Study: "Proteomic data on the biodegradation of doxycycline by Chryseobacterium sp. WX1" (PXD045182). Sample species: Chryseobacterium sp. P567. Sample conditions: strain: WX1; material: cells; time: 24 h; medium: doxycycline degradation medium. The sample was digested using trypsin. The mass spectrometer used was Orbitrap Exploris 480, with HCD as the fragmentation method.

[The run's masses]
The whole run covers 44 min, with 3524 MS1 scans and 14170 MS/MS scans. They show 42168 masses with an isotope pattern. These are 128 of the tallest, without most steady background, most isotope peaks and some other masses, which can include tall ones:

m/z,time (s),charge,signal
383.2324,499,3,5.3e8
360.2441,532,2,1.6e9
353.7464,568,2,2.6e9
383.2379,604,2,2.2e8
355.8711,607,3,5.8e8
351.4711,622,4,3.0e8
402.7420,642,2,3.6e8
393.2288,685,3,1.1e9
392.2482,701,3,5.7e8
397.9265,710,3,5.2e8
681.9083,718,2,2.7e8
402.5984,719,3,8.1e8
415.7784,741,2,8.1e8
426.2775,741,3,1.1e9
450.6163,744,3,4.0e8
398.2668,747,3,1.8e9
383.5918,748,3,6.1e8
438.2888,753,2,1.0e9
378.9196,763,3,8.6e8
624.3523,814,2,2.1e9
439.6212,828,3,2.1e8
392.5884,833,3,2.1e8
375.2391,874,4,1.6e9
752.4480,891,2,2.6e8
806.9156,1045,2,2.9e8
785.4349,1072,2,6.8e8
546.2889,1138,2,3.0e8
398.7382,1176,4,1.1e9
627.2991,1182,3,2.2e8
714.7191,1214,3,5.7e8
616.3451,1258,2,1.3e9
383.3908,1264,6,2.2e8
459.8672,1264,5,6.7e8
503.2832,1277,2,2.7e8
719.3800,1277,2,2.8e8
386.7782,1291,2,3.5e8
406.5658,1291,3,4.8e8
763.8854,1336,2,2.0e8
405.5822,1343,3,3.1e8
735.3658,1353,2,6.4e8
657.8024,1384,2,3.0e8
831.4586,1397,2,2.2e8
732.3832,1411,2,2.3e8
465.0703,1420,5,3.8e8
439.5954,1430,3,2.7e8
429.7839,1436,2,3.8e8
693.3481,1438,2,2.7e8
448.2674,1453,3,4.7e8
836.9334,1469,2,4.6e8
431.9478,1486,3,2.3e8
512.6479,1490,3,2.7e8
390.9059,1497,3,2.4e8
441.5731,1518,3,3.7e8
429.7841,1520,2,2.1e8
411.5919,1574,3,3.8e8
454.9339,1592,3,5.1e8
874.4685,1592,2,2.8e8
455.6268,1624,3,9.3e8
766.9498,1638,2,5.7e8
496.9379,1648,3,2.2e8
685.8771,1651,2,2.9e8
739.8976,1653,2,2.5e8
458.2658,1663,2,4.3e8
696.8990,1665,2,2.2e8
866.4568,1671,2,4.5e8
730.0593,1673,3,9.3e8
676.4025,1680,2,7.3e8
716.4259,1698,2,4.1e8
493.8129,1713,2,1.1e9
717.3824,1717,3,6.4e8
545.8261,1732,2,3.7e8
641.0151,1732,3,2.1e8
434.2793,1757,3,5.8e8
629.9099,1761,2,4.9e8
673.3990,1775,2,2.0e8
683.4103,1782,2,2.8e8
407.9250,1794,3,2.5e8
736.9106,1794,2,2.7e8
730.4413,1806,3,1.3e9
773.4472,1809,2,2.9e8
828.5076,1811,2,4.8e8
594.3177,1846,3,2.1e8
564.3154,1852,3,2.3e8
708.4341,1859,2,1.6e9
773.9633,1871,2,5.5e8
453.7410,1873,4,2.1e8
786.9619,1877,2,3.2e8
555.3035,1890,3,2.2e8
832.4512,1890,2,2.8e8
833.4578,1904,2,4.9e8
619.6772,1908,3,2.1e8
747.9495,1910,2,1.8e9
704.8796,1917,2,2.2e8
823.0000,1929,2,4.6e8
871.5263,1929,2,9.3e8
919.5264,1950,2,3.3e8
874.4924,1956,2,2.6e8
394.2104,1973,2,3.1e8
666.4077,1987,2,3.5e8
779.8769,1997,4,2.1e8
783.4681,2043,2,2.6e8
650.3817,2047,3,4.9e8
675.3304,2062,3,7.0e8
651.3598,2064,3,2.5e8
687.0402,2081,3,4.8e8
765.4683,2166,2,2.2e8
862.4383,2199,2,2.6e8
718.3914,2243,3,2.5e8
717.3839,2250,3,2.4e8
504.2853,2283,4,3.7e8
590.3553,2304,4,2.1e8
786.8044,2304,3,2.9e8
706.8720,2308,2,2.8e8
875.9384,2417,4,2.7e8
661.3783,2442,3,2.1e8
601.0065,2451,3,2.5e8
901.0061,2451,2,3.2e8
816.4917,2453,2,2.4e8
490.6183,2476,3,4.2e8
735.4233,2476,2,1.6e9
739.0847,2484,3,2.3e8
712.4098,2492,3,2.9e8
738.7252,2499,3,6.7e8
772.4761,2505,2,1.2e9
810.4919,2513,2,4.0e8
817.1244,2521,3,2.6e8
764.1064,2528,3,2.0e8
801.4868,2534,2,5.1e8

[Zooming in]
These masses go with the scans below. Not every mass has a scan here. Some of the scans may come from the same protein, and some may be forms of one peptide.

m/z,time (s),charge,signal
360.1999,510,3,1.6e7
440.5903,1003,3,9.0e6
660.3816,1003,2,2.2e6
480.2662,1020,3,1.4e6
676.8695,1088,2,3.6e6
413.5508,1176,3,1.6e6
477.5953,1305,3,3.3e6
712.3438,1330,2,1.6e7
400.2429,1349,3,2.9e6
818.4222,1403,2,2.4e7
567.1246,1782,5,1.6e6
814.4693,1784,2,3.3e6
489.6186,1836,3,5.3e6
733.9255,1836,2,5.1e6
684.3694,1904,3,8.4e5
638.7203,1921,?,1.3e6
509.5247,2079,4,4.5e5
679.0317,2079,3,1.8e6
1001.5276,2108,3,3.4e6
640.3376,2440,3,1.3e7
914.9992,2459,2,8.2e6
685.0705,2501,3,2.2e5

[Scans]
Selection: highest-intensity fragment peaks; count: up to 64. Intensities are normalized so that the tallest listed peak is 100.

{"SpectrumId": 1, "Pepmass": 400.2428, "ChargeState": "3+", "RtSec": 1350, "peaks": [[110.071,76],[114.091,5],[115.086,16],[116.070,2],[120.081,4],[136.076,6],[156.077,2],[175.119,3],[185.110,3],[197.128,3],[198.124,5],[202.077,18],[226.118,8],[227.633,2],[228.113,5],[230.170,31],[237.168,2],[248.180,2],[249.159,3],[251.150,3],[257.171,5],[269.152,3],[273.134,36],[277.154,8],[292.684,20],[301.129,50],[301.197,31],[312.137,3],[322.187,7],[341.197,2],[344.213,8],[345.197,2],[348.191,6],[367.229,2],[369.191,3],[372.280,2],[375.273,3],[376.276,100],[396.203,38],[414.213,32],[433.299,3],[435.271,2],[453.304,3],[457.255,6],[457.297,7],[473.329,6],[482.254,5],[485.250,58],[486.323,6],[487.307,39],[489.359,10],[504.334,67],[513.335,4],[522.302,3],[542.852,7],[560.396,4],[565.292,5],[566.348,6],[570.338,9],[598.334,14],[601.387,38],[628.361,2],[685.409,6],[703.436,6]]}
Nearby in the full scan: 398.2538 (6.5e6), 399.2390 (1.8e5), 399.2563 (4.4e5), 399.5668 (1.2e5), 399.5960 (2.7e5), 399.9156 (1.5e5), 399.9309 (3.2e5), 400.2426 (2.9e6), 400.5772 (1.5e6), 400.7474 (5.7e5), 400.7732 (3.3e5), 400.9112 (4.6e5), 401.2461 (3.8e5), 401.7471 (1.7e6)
Fragment matches: 376.28 y1 +K[+229.1629] | 504.33 y2 +Q | 601.39 y3 +P | 301.20 y3(2+) | 301.13 b2 +HY | 414.21 b3 +L | 485.25 b4 +A | 598.33 b5 +L | 486.32 y2-18 | 487.31 y2-17 | 292.68 y3-17(2+) | 396.20 b3-18 | 273.13 a2 | 457.26 a4 | 570.34 a5 | 198.12 int. PQ-28 | 226.12 int. PQ | 249.16 int. YL-28 | 277.15 int. YL | 348.19 int. YLA | 110.07 imm H | 136.08 imm Y | 230.17 cleaved tag
Proposed peptides:
- HYLALPQK[+229.1629] | 0.99

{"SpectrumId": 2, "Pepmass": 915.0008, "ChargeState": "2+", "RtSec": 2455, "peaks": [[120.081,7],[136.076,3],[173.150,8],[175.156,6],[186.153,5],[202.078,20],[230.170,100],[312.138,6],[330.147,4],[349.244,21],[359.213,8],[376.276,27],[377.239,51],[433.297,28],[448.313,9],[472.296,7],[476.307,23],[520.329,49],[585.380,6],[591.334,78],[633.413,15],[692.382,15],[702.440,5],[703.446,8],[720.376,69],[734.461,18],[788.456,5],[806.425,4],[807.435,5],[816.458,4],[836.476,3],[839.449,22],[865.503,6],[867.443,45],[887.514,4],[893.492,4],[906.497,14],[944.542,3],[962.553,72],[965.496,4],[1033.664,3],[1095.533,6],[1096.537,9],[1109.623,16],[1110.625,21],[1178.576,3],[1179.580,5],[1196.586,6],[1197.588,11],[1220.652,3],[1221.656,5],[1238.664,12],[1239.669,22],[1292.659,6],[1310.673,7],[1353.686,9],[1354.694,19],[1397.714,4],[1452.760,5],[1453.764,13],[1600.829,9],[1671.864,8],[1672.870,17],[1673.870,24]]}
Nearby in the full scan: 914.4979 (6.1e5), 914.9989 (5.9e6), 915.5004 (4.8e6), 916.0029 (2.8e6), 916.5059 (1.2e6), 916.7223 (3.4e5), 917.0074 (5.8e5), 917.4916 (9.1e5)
Fragment matches: 376.28 y1 +K[+229.1629] | 433.30 y2 +G | 520.33 y3 +S | 633.41 y4 +I | 734.46 y5 +T | 865.50 y6 +M | 962.55 y7 +P | 1109.62 y8 +F | 1238.66 y9 +E | 1353.69 y10 +D | 1452.76 y11 +V | 377.24 b1 +[+229.1629]-F | 476.31 b2 +V | 591.33 b3 +D | 720.38 b4 +E | 867.44 b5 +F | 1095.53 b7 +PM | 1196.59 b8 +T | 944.54 y7-18 | 1220.65 y9-18 | 1178.58 b8-18 | 349.24 a1 | 448.31 a2 | 692.38 a4 | 839.45 a5 | 312.14 int. PMT-18 | 330.15 int. PMT | 120.08 imm F | 230.17 cleaved tag | 1110.63 y8 M+1 | 1221.66 y9-18 M+1
Proposed peptides:
- [+229.1629]-FVDEFPMTISGK[+229.1629] | 0.99

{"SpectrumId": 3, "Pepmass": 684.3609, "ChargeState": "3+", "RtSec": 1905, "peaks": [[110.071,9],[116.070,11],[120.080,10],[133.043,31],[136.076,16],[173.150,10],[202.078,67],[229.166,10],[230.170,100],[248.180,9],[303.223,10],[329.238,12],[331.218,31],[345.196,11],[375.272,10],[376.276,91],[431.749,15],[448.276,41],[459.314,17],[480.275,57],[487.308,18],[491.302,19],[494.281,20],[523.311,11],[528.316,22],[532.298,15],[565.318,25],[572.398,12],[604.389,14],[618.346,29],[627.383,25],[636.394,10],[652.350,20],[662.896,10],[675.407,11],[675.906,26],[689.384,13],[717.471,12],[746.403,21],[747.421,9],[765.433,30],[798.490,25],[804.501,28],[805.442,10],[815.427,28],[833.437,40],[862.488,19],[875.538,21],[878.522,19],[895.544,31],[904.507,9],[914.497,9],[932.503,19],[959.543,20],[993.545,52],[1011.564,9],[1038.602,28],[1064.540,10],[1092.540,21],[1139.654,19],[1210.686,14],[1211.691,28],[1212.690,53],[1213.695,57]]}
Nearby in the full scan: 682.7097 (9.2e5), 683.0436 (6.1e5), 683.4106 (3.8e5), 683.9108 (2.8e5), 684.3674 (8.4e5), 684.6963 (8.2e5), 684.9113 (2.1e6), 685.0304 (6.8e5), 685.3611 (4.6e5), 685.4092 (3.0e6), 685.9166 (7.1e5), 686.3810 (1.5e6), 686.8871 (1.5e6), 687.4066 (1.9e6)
Fragment matches: 376.28 y1 +K[+229.1629] | 523.31 y2 +M[+15.9949] | 636.39 y3 +I | 765.43 y4 +E | 862.49 y5 +P | 431.75 y5(2+) | 959.54 y6 +P | 480.28 y6(2+) | 331.22 b1 +[+229.1629]-T | 487.31 b3 +GV | 618.35 b4 +M | 689.38 b5 +A | 746.40 b6 +G | 833.44 b7 +S | 932.50 b8 +V | 1092.54 b9 +C[+57.0215] | 572.40 y3-64 | 747.42 y4-18 | 798.49 y5-64 | 895.54 y6-64 | 448.28 y6-64(2+) | 815.43 b7-18 | 914.50 b8-18 | 303.22 a1 | 459.31 a3 | 805.44 a7 | 904.51 a8 | 1064.54 a9 | 133.04 imm C(cam) | 230.17 cleaved tag
Proposed peptides:
- [+229.1629]-TGVMAGSVC[+57.0215]PPEIM[+15.9949]K[+229.1629] | 0.99

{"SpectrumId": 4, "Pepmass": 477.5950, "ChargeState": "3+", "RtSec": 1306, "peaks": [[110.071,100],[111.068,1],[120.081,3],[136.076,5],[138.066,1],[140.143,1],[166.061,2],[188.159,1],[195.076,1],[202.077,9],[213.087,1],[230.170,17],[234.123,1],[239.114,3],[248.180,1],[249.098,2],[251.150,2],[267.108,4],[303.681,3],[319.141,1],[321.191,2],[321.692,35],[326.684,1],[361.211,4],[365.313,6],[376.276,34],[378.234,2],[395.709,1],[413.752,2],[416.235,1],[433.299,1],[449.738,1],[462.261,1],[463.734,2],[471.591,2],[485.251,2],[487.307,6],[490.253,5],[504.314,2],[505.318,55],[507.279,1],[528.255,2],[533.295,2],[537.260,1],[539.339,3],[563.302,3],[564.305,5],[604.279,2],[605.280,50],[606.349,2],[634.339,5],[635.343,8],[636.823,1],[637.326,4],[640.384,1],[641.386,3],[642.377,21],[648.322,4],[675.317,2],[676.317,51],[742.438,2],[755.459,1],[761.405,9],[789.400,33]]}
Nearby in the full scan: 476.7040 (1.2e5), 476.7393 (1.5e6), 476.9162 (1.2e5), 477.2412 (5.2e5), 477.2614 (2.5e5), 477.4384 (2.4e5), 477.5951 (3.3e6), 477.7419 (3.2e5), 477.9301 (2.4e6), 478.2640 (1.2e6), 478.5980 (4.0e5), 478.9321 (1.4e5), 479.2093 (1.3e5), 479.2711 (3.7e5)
Fragment matches: 376.28 y1 +K[+229.1629] | 505.32 y2 +E | 642.38 y3 +H | 321.69 y3(2+) | 755.46 y4 +L | 378.23 y4(2+) | 413.75 y5(2+) +A | 361.21 b1 +[+229.1629]-M | 490.25 b2 +E | 605.28 b3 +N[+0.9840] | 676.32 b4 +A | 789.40 b5 +L | 463.73 b6(2+) +H | 528.26 b7(2+) +E | 487.31 y2-18 | 462.26 a2 | 648.32 a4 | 761.41 a5 | 471.59 precursor-18(3+) | 239.11 int. HE-28 | 249.10 int. HE-18 | 251.15 int. LH | 267.11 int. HE | 110.07 imm H | 230.17 cleaved tag
Proposed peptides:
- [+229.1629]-MEN[+0.9840]ALHEK[+229.1629] | 0.99

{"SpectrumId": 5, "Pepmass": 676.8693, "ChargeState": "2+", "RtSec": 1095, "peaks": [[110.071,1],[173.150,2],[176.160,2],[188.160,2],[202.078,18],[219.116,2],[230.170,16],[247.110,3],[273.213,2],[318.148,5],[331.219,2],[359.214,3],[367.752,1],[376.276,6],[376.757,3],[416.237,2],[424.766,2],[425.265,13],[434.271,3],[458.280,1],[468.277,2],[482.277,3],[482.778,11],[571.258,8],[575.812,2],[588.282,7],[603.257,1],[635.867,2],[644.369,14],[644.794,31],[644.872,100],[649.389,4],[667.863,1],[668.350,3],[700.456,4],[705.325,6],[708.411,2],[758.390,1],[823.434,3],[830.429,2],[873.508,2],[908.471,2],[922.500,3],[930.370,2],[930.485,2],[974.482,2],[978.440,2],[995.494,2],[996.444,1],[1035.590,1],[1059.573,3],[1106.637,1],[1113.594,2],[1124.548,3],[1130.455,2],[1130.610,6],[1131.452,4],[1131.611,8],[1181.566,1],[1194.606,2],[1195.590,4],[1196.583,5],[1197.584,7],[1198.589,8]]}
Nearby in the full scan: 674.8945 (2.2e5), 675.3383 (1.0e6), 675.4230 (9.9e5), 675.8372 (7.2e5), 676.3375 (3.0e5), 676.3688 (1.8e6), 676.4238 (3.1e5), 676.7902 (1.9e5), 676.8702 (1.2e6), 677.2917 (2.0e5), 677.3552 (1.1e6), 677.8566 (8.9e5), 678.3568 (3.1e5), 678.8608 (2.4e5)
Fragment matches: 376.28 y1 +K[+229.1629] | 708.41 y5 | 823.43 y6 +D | 922.50 y7 +V | 1035.59 y8 +I | 1106.64 y9 +A | 247.11 b2 +M[+15.9949]V | 318.15 b3 +A | 219.12 a2 | 644.87 precursor-64(2+) | 667.86 precursor-18(2+) | 668.35 precursor-17(2+) | 230.17 cleaved tag
Proposed peptides:
- M[+15.9949]VAIVDSGSTK[+229.1629] | 0.75

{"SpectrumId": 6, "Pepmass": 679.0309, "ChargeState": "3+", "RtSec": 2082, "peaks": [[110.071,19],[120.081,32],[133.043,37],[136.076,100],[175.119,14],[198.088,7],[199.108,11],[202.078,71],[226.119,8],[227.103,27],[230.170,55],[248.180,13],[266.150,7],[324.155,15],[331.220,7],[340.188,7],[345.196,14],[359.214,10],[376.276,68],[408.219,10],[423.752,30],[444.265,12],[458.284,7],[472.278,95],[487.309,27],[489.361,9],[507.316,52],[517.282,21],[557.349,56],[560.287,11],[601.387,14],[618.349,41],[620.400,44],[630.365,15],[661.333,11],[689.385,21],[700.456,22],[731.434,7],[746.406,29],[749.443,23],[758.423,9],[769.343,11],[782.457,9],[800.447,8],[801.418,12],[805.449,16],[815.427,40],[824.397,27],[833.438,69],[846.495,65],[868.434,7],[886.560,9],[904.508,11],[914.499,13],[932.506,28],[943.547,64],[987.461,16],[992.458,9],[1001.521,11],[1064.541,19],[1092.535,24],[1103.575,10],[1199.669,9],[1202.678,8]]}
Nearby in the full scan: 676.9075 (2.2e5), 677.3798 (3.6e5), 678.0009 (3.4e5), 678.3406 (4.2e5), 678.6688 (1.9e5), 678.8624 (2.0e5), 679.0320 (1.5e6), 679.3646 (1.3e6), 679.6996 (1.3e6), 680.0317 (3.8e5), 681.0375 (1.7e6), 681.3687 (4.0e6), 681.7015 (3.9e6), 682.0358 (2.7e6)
Against scan 3, this peptide measures about 15.99 Da lighter. The peaks in common include that scan's b3, b4, b5, b6, b7, b8, b9 and y1. Shifted by that mass, divided by the ion's charge: scan 3's y2 to 507.32, y3 to 620.40, y4 to 749.44, y5 to 846.50, y5(2+) to 423.75.
Fragment matches: 376.28 y1 +K[+229.1629] | 507.32 y2 +M | 620.40 y3 +I | 749.44 y4 +E | 846.50 y5 +P | 423.75 y5(2+) | 943.55 y6 +P | 472.28 y6(2+) | 1103.58 y7 +C[+57.0215] | 331.22 b1 +[+229.1629]-T | 487.31 b3 +GV | 618.35 b4 +M | 689.39 b5 +A | 746.41 b6 +G | 833.44 b7 +S | 932.51 b8 +V | 1092.54 b9 +C[+57.0215] | 731.43 y4-18 | 815.43 b7-18 | 914.50 b8-18 | 805.45 a7 | 904.51 a8 | 1064.54 a9 | 199.11 int. PE-28 | 227.10 int. PE | 324.16 int. PPE | 340.19 int. PEI | 133.04 imm C(cam) | 230.17 cleaved tag
Proposed peptides:
- [+229.1629]-TGVMAGSVC[+57.0215]PPEIMK[+229.1629] | 0.99

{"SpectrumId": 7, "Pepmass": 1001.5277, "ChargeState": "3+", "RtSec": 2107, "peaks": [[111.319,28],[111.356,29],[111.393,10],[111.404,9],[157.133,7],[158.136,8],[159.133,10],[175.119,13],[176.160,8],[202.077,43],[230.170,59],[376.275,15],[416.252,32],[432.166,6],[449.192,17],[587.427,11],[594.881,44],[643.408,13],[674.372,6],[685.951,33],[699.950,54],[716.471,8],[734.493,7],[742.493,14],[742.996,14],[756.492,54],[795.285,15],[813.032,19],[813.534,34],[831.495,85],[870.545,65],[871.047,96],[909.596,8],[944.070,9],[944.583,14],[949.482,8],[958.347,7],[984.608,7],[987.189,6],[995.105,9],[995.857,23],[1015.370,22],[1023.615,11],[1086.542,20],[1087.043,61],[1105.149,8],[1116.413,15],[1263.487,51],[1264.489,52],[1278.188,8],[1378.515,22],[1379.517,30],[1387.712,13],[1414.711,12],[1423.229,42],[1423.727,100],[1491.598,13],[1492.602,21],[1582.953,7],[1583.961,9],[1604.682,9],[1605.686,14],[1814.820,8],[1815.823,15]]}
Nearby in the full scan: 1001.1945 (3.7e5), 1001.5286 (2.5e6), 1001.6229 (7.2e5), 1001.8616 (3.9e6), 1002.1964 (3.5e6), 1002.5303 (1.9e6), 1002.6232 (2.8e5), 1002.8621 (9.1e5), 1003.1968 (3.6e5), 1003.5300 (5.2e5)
Fragment matches: 175.12 y1 +R | 449.19 y3 +NC[+57.0215] | 795.29 y6 +GC[+57.0215]E | 958.35 y7 +Y | 1015.37 y8 +G | 1116.41 y9 +T | 1263.49 y10 +F | 1378.52 y11 +D | 1491.60 y12 +I | 1604.68 y13 +L | 1814.82 y15 +PI | 1086.54 y16(2+) +K[+229.1629] | 587.43 b1 +[+229.1629]-K[+229.1629] | 716.47 b2 +E | 831.50 b3 +D | 416.25 b3(2+) | 594.88 b4(2+) +K[+229.1629] | 643.41 b5(2+) +P | 699.95 b6(2+) +I | 756.49 b7(2+) +L | 813.03 b8(2+) +I | 870.55 b9(2+) +D | 432.17 y3-17 | 995.86 precursor-17(3+) | 230.17 cleaved tag | 813.53 b8(2+) M+1 | 871.05 b9(2+) M+1 | 1264.49 y10 M+1 | 1379.52 y11 M+1 | 1492.60 y12 M+1 | 1605.69 y13 M+1 | 1815.82 y15 M+1
Proposed peptides:
- [+229.1629]-K[+229.1629]EDK[+229.1629]PILIDFTGYGC[+57.0215]ENC[+57.0215]R | 0.99

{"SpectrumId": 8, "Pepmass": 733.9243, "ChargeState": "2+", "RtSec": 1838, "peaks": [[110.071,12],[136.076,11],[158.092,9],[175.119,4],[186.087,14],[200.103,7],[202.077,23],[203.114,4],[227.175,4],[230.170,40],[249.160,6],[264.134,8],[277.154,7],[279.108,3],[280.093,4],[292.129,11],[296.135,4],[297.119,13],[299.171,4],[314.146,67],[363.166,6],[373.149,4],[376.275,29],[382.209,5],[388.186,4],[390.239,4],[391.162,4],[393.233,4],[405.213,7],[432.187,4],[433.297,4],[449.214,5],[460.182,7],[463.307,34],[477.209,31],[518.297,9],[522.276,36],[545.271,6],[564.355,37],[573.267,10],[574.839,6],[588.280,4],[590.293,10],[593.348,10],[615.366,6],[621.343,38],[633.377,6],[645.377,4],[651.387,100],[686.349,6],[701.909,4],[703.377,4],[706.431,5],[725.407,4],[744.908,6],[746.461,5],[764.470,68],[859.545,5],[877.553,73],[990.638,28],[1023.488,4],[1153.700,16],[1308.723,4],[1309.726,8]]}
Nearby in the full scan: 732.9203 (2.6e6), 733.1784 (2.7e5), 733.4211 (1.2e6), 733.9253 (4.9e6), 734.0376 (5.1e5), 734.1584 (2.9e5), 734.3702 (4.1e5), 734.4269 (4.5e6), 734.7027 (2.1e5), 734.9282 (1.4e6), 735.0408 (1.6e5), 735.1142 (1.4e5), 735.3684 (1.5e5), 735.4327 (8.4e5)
Fragment matches: 376.28 y1 +K[+229.1629] | 463.31 y2 +S | 564.36 y3 +T | 651.39 y4 +S | 764.47 y5 +L | 877.55 y6 +L | 990.64 y7 +I | 1153.70 y8 +Y | 186.09 b2 +NA | 314.15 b3 +Q | 477.21 b4 +Y | 590.29 b5 +I | 703.38 b6 +L | 633.38 y4-18 | 746.46 y5-18 | 859.55 y6-18 | 296.14 b3-18 | 297.12 b3-17 | 460.18 b4-17 | 573.27 b5-17 | 686.35 b6-17 | 158.09 a2 | 449.21 a4 | 725.41 precursor-17(2+) | 200.10 int. AQ | 227.18 int. IL | 249.16 int. YI-28 | 264.13 int. QY-28 | 277.15 int. YI | 292.13 int. QY | 363.17 int. AQY | 390.24 int. YIL | 405.21 int. QYI | 518.30 int. QYIL | 136.08 imm Y | 230.17 cleaved tag
Proposed peptides:
- NAQYILLSTSK[+229.1629] | 0.99

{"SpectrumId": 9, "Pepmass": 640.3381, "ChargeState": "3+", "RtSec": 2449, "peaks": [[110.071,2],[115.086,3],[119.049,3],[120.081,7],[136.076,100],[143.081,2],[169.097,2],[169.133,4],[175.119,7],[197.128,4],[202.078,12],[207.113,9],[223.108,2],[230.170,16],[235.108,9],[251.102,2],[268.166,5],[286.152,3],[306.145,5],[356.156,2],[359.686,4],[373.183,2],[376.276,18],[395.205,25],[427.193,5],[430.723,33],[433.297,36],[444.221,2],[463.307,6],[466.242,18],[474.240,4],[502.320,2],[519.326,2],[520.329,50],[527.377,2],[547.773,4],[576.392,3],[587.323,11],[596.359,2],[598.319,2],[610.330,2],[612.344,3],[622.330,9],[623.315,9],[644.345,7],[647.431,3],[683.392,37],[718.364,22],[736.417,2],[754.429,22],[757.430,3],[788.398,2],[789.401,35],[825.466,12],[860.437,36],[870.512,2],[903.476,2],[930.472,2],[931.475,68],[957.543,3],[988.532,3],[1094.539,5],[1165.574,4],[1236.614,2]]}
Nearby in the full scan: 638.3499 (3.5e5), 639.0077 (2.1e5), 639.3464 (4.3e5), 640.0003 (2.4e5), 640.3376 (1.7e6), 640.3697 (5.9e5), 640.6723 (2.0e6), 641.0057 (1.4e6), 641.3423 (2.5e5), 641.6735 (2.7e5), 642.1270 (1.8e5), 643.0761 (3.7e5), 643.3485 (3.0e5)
Fragment matches: 376.28 y1 +K[+229.1629] | 433.30 y2 +G | 520.33 y3 +S | 683.39 y4 +Y | 754.43 y5 +A | 825.47 y6 +A | 988.53 y7 +Y | 474.24 b2 +[+229.1629]-ED | 587.32 b3 +L | 718.36 b4 +M | 789.40 b5 +A | 860.44 b6 +A | 931.48 b7 +A | 1094.54 b8 +Y | 1165.57 b9 +A | 1236.61 b10 +A | 502.32 y3-18 | 736.42 y5-18 | 903.48 a7 | 115.09 int. AA-28 | 143.08 int. AA | 207.11 int. AY-28 | 223.11 int. YS-28 | 235.11 int. AY | 251.10 int. YS | 306.15 int. AAY | 136.08 imm Y | 230.17 cleaved tag
Proposed peptides:
- [+229.1629]-EDLMAAAYAAYSGK[+229.1629] | 0.99

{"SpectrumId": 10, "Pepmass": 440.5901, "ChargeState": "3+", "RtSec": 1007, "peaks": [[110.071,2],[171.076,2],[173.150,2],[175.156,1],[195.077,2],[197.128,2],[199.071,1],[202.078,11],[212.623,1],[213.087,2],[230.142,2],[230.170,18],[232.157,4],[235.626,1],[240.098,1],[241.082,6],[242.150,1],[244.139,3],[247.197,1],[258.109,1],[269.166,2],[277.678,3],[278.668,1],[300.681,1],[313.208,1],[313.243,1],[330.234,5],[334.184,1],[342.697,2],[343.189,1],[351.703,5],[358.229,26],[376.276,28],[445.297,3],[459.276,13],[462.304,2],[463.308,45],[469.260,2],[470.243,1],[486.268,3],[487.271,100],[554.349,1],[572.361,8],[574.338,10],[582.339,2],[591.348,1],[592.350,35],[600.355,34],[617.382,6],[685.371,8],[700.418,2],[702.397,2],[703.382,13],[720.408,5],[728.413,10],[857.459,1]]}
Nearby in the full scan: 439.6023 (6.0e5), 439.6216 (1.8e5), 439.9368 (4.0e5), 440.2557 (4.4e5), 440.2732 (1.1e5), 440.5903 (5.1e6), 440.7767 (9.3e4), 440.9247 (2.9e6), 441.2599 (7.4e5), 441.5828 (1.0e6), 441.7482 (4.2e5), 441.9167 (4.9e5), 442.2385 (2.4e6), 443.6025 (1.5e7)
Fragment matches: 376.28 y1 +K[+229.1629] | 463.31 y2 +S | 232.16 y2(2+) | 592.35 y3 +E | 720.41 y4 +Q | 358.23 b1 +[+229.1629]-Q | 487.27 b2 +E | 600.36 b3 +L | 728.41 b4 +Q | 857.46 b5 +E | 445.30 y2-18 | 574.34 y3-18 | 702.40 y4-18 | 703.38 y4-17 | 351.70 y4-18(2+) | 469.26 b2-18 | 470.24 b2-17 | 582.34 b3-18 | 330.23 a1 | 459.28 a2 | 572.36 a3 | 700.42 a4 | 240.10 int. QE-18 | 242.15 int. LQ | 258.11 int. QE | 230.17 cleaved tag
Proposed peptides:
- [+229.1629]-QELQESK[+229.1629] | 0.95

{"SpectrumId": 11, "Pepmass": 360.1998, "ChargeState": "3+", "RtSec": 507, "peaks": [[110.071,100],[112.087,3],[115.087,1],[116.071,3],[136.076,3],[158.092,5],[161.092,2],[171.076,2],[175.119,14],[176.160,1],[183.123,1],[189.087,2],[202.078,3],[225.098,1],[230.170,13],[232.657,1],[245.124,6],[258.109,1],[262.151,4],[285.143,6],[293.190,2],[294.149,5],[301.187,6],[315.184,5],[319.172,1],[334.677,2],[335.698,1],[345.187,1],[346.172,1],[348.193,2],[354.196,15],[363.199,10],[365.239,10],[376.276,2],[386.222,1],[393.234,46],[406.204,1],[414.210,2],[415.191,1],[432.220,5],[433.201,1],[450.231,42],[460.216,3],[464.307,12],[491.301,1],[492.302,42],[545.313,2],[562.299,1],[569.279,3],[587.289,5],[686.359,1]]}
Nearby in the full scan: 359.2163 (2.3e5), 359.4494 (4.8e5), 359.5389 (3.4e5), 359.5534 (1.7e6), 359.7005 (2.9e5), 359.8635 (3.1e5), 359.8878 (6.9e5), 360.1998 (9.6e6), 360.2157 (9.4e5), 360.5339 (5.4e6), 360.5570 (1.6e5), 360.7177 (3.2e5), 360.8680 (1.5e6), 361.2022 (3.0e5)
Fragment matches: 175.12 y1 +R | 262.15 y2 +S | 363.20 y3 +T | 450.23 y4 +S | 587.29 y5 +H | 294.15 y5(2+) | 686.36 y6 +V | 393.23 b1 +[+229.1629]-Y | 492.30 b2 +V | 315.18 b3(2+) +H | 158.09 y1-17 | 245.12 y2-17 | 345.19 y3-18 | 346.17 y3-17 | 432.22 y4-18 | 433.20 y4-17 | 569.28 y5-18 | 285.14 y5-18(2+) | 334.68 y6-18(2+) | 365.24 a1 | 464.31 a2 | 354.20 precursor-18(3+) | 161.09 int. ST-28 | 171.08 int. ST-18 | 189.09 int. ST | 225.10 int. HS | 110.07 imm H | 112.09 imm R-17 | 136.08 imm Y | 230.17 cleaved tag
Proposed peptides:
- [+229.1629]-YVHSTSR | 0.98

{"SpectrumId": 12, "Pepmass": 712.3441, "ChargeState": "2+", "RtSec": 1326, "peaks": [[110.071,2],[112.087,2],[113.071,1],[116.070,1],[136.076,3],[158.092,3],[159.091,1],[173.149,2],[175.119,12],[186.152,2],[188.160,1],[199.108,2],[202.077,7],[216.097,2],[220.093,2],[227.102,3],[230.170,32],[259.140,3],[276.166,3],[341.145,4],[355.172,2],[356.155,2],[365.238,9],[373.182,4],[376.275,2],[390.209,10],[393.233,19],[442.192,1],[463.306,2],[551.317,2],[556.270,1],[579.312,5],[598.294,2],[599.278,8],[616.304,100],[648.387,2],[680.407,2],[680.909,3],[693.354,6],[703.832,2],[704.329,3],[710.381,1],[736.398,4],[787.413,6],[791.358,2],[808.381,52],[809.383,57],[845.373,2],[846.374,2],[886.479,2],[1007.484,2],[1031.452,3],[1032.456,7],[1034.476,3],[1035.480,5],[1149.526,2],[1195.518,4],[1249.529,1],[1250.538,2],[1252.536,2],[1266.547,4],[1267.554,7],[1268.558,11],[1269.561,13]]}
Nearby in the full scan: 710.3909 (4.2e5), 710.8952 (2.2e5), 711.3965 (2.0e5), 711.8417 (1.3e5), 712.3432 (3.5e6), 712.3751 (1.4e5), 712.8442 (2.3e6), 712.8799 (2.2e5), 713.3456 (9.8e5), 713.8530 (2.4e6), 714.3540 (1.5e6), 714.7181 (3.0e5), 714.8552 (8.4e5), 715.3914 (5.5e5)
Fragment matches: 175.12 y1 +R | 276.17 y2 +T | 390.21 y3 +N | 616.30 y5 +PE | 845.37 y7 +ND | 1031.45 y8 +W | 393.23 b1 +[+229.1629]-Y | 579.31 b2 +W | 693.35 b3 +N | 808.38 b4 +D | 1034.48 b6 +PE | 158.09 y1-17 | 259.14 y2-17 | 373.18 y3-17 | 598.29 y5-18 | 599.28 y5-17 | 791.36 b4-17 | 365.24 a1 | 551.32 a2 | 703.83 precursor-17(2+) | 199.11 int. PE-28 | 216.10 int. NT | 227.10 int. PE | 341.15 int. PEN | 442.19 int. PENT | 112.09 imm R-17 | 136.08 imm Y | 159.09 imm W | 230.17 cleaved tag | 704.33 precursor-17(2+) M+1
Proposed peptides:
- [+229.1629]-YWNDPENTR | 0.99

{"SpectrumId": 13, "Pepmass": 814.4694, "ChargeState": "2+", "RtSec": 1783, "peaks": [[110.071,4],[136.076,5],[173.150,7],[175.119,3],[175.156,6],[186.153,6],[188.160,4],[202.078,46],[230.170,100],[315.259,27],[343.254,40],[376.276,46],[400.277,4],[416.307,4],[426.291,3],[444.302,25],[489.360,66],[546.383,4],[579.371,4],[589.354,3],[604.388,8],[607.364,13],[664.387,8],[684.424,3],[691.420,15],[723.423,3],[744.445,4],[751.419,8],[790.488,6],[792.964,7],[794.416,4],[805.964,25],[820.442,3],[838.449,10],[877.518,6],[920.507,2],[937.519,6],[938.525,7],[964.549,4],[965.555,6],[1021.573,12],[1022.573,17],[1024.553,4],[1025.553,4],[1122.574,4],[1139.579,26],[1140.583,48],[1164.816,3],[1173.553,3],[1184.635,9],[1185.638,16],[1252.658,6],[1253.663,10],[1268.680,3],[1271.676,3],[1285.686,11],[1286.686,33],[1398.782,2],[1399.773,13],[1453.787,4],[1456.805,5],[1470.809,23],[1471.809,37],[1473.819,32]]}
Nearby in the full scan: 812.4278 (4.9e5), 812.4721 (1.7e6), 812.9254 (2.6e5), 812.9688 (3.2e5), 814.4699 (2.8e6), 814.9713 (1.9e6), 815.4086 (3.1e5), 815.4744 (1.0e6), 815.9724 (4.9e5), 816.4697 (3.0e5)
Fragment matches: none made
Proposed peptides: no reliable match

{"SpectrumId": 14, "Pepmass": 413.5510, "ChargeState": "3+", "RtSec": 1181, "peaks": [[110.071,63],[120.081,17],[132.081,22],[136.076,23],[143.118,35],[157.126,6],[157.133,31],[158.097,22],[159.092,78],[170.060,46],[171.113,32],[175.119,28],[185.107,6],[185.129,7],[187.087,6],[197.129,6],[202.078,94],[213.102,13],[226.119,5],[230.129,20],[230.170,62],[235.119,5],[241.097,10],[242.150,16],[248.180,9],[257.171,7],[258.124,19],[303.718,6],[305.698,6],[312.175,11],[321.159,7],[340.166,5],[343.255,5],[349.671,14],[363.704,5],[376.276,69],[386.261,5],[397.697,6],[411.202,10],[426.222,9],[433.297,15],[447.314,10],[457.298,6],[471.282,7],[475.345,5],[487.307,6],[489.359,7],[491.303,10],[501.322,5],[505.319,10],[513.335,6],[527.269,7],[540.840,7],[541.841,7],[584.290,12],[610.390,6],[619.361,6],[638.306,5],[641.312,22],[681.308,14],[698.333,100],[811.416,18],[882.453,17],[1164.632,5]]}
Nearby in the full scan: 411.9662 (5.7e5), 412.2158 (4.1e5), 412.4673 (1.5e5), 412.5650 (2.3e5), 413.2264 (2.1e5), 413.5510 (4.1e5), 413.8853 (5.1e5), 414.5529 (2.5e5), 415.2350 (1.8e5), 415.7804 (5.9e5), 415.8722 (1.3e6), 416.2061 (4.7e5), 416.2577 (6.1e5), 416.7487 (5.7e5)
Fragment matches: 175.12 y1 +R | 312.18 y2 +H | 426.22 y3 +N | 527.27 y4 +T | 584.29 y5 +G | 641.31 y6 +G | 321.16 y6(2+) | 698.33 y7 +G | 349.67 y7(2+) | 811.42 y8 +I | 882.45 y9 +A | 258.12 b2 +WA | 681.31 y7-17 | 397.70 y8-17(2+) | 230.13 a2 | 242.15 int. AVA | 110.07 imm H | 159.09 imm W
Proposed peptides:
- WAVAIGGGTNHR | 0.99

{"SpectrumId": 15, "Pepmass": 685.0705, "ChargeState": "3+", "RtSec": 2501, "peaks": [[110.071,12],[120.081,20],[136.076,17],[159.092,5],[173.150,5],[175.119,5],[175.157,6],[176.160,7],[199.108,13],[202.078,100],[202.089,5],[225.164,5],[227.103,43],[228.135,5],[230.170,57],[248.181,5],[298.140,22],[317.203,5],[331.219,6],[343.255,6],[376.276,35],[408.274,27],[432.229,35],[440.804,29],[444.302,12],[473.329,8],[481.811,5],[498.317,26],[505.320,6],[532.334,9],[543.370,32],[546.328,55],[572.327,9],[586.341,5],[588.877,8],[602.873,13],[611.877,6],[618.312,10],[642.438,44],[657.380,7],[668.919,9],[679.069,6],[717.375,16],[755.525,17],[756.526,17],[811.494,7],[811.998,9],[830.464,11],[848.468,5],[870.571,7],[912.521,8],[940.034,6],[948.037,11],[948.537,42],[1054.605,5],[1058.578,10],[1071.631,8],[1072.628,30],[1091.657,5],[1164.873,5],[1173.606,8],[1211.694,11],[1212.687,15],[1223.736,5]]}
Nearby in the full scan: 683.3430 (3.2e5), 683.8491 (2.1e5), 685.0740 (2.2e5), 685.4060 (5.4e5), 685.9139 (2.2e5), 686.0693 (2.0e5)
Fragment matches: 376.28 y1 +K[+229.1629] | 440.80 y3(2+) +FK[+229.1629] | 498.32 y4(2+) +D | 1223.74 y6 +LD | 668.92 y7(2+) +I | 811.49 y9(2+) +WV | 317.20 b1 +[+229.1629]-S | 432.23 b2 +D | 618.31 b3 +W | 717.38 b4 +V | 830.46 b5 +I | 1058.58 b7 +LD | 1173.61 b8 +D | 679.07 precursor-18(3+) | 120.08 imm F | 159.09 imm W | 230.17 cleaved tag | 812.00 y9(2+) M+1
Proposed peptides:
- [+229.1629]-SDWVILDDFK[+229.1629]K[+229.1629] | 0.99

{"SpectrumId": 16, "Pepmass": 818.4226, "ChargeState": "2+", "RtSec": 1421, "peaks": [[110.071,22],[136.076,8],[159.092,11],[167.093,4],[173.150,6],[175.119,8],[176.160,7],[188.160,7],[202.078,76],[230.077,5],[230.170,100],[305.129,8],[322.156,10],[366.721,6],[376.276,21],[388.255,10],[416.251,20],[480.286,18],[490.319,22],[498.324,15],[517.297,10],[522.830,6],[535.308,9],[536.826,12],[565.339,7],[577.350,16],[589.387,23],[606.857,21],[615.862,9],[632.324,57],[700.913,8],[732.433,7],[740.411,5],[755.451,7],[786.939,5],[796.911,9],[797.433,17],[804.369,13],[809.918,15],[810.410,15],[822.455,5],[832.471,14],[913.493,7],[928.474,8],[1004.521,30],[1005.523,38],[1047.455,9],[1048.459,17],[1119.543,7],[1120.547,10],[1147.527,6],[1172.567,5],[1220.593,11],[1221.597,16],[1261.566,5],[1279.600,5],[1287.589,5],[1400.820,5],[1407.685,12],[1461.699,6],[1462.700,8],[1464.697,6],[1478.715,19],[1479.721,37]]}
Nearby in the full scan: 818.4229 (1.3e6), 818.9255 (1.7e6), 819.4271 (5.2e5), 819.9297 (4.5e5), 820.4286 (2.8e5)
Fragment matches: 376.28 y1 +K[+229.1629] | 490.32 y2 +N | 589.39 y3 +V | 832.47 y5 +QD | 1004.52 y7 +GD | 1119.54 y8 +N[+0.9840] | 1220.59 y9 +T | 416.25 b1 +[+229.1629]-W | 517.30 b2 +T | 632.32 b3 +N[+0.9840] | 804.37 b5 +GD | 1047.46 b7 +QD | 388.26 a1 | 809.92 precursor-17(2+) | 159.09 imm W | 230.17 cleaved tag | 1005.52 y7 M+1
Proposed peptides:
- [+229.1629]-WTN[+0.9840]GDQDVNK[+229.1629] | 0.99

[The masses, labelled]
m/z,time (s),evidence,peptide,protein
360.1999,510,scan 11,[+229.1629]-YVHSTSR,3-methyl-2-oxobutanoate dehydrogenase (2-methylpropanoyl-transferring) (A0A411DLE1)
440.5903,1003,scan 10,[+229.1629]-QELQESK[+229.1629],Polyphosphate kinase 2 family protein (A0A411DJS9)
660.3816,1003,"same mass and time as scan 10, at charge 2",[+229.1629]-QELQESK[+229.1629],Polyphosphate kinase 2 family protein (A0A411DJS9)
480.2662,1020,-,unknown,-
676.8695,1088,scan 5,M[+15.9949]VAIVDSGSTK[+229.1629] (uncertain),"ATPase (A0A411DST1), if the peptide is right"
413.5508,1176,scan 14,WAVAIGGGTNHR,nadC
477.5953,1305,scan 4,[+229.1629]-MEN[+0.9840]ALHEK[+229.1629],3-methyl-2-oxobutanoate dehydrogenase (2-methylpropanoyl-transferring) (A0A411DLE1)
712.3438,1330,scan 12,[+229.1629]-YWNDPENTR,AMP-binding protein (A0A0N0ZW08)
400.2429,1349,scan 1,HYLALPQK[+229.1629],Polyphosphate kinase 2 family protein (A0A411DJS9)
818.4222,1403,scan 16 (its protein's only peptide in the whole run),[+229.1629]-WTN[+0.9840]GDQDVNK[+229.1629],Uncharacterized protein (A0A1N7QJ54) (rests on one peptide)
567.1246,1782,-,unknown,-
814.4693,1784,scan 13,unknown,-
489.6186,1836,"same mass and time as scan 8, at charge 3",NAQYILLSTSK[+229.1629],Uncharacterized protein (A0A411DNK6)
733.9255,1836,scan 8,NAQYILLSTSK[+229.1629],Uncharacterized protein (A0A411DNK6)
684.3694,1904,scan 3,[+229.1629]-TGVMAGSVC[+57.0215]PPEIM[+15.9949]K[+229.1629],AMP-binding protein (A0A0N0ZW08)
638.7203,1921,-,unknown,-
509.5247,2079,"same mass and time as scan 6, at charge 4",[+229.1629]-TGVMAGSVC[+57.0215]PPEIMK[+229.1629],AMP-binding protein (A0A0N0ZW08)
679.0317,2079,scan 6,[+229.1629]-TGVMAGSVC[+57.0215]PPEIMK[+229.1629],AMP-binding protein (A0A0N0ZW08)
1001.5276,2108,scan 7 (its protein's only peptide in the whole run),[+229.1629]-K[+229.1629]EDK[+229.1629]PILIDFTGYGC[+57.0215]ENC[+57.0215]R,Thioredoxin family protein (A0A411DHY6) (rests on one peptide)
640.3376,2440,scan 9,[+229.1629]-EDLMAAAYAAYSGK[+229.1629],ATPase (A0A411DST1)
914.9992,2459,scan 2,[+229.1629]-FVDEFPMTISGK[+229.1629],AMP-binding protein (A0A0N0ZW08)
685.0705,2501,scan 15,[+229.1629]-SDWVILDDFK[+229.1629]K[+229.1629],a variant or close relative of ATPase (A0A411DST1)

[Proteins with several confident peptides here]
- Scans 1 and 10: 2 peptides of Polyphosphate kinase 2 family protein (EU348_05230, A0A411DJS9, Chryseobacterium indologenes). These scans cover residues 108-115 and 277-283 of its 289 residues.
- Scans 2, 3, 6 and 12: 3 peptides of AMP-binding protein (AOB46_20635, A0A0N0ZW08, Chryseobacterium indologenes). These scans cover residues 300-314, 392-400 and 508-519 of its 541 residues.
- Scans 4 and 11: 2 peptides of 3-methyl-2-oxobutanoate dehydrogenase (2-methylpropanoyl-transferring) (EU348_08400, A0A411DLE1, Chryseobacterium indologenes). These scans cover residues 1-8 and 40-46 of its 690 residues.
- Scans 9 and 15: 2 peptides of ATPase (EU348_20270, A0A411DST1, Chryseobacterium indologenes) or of its close relatives. Scan 5 may belong here too.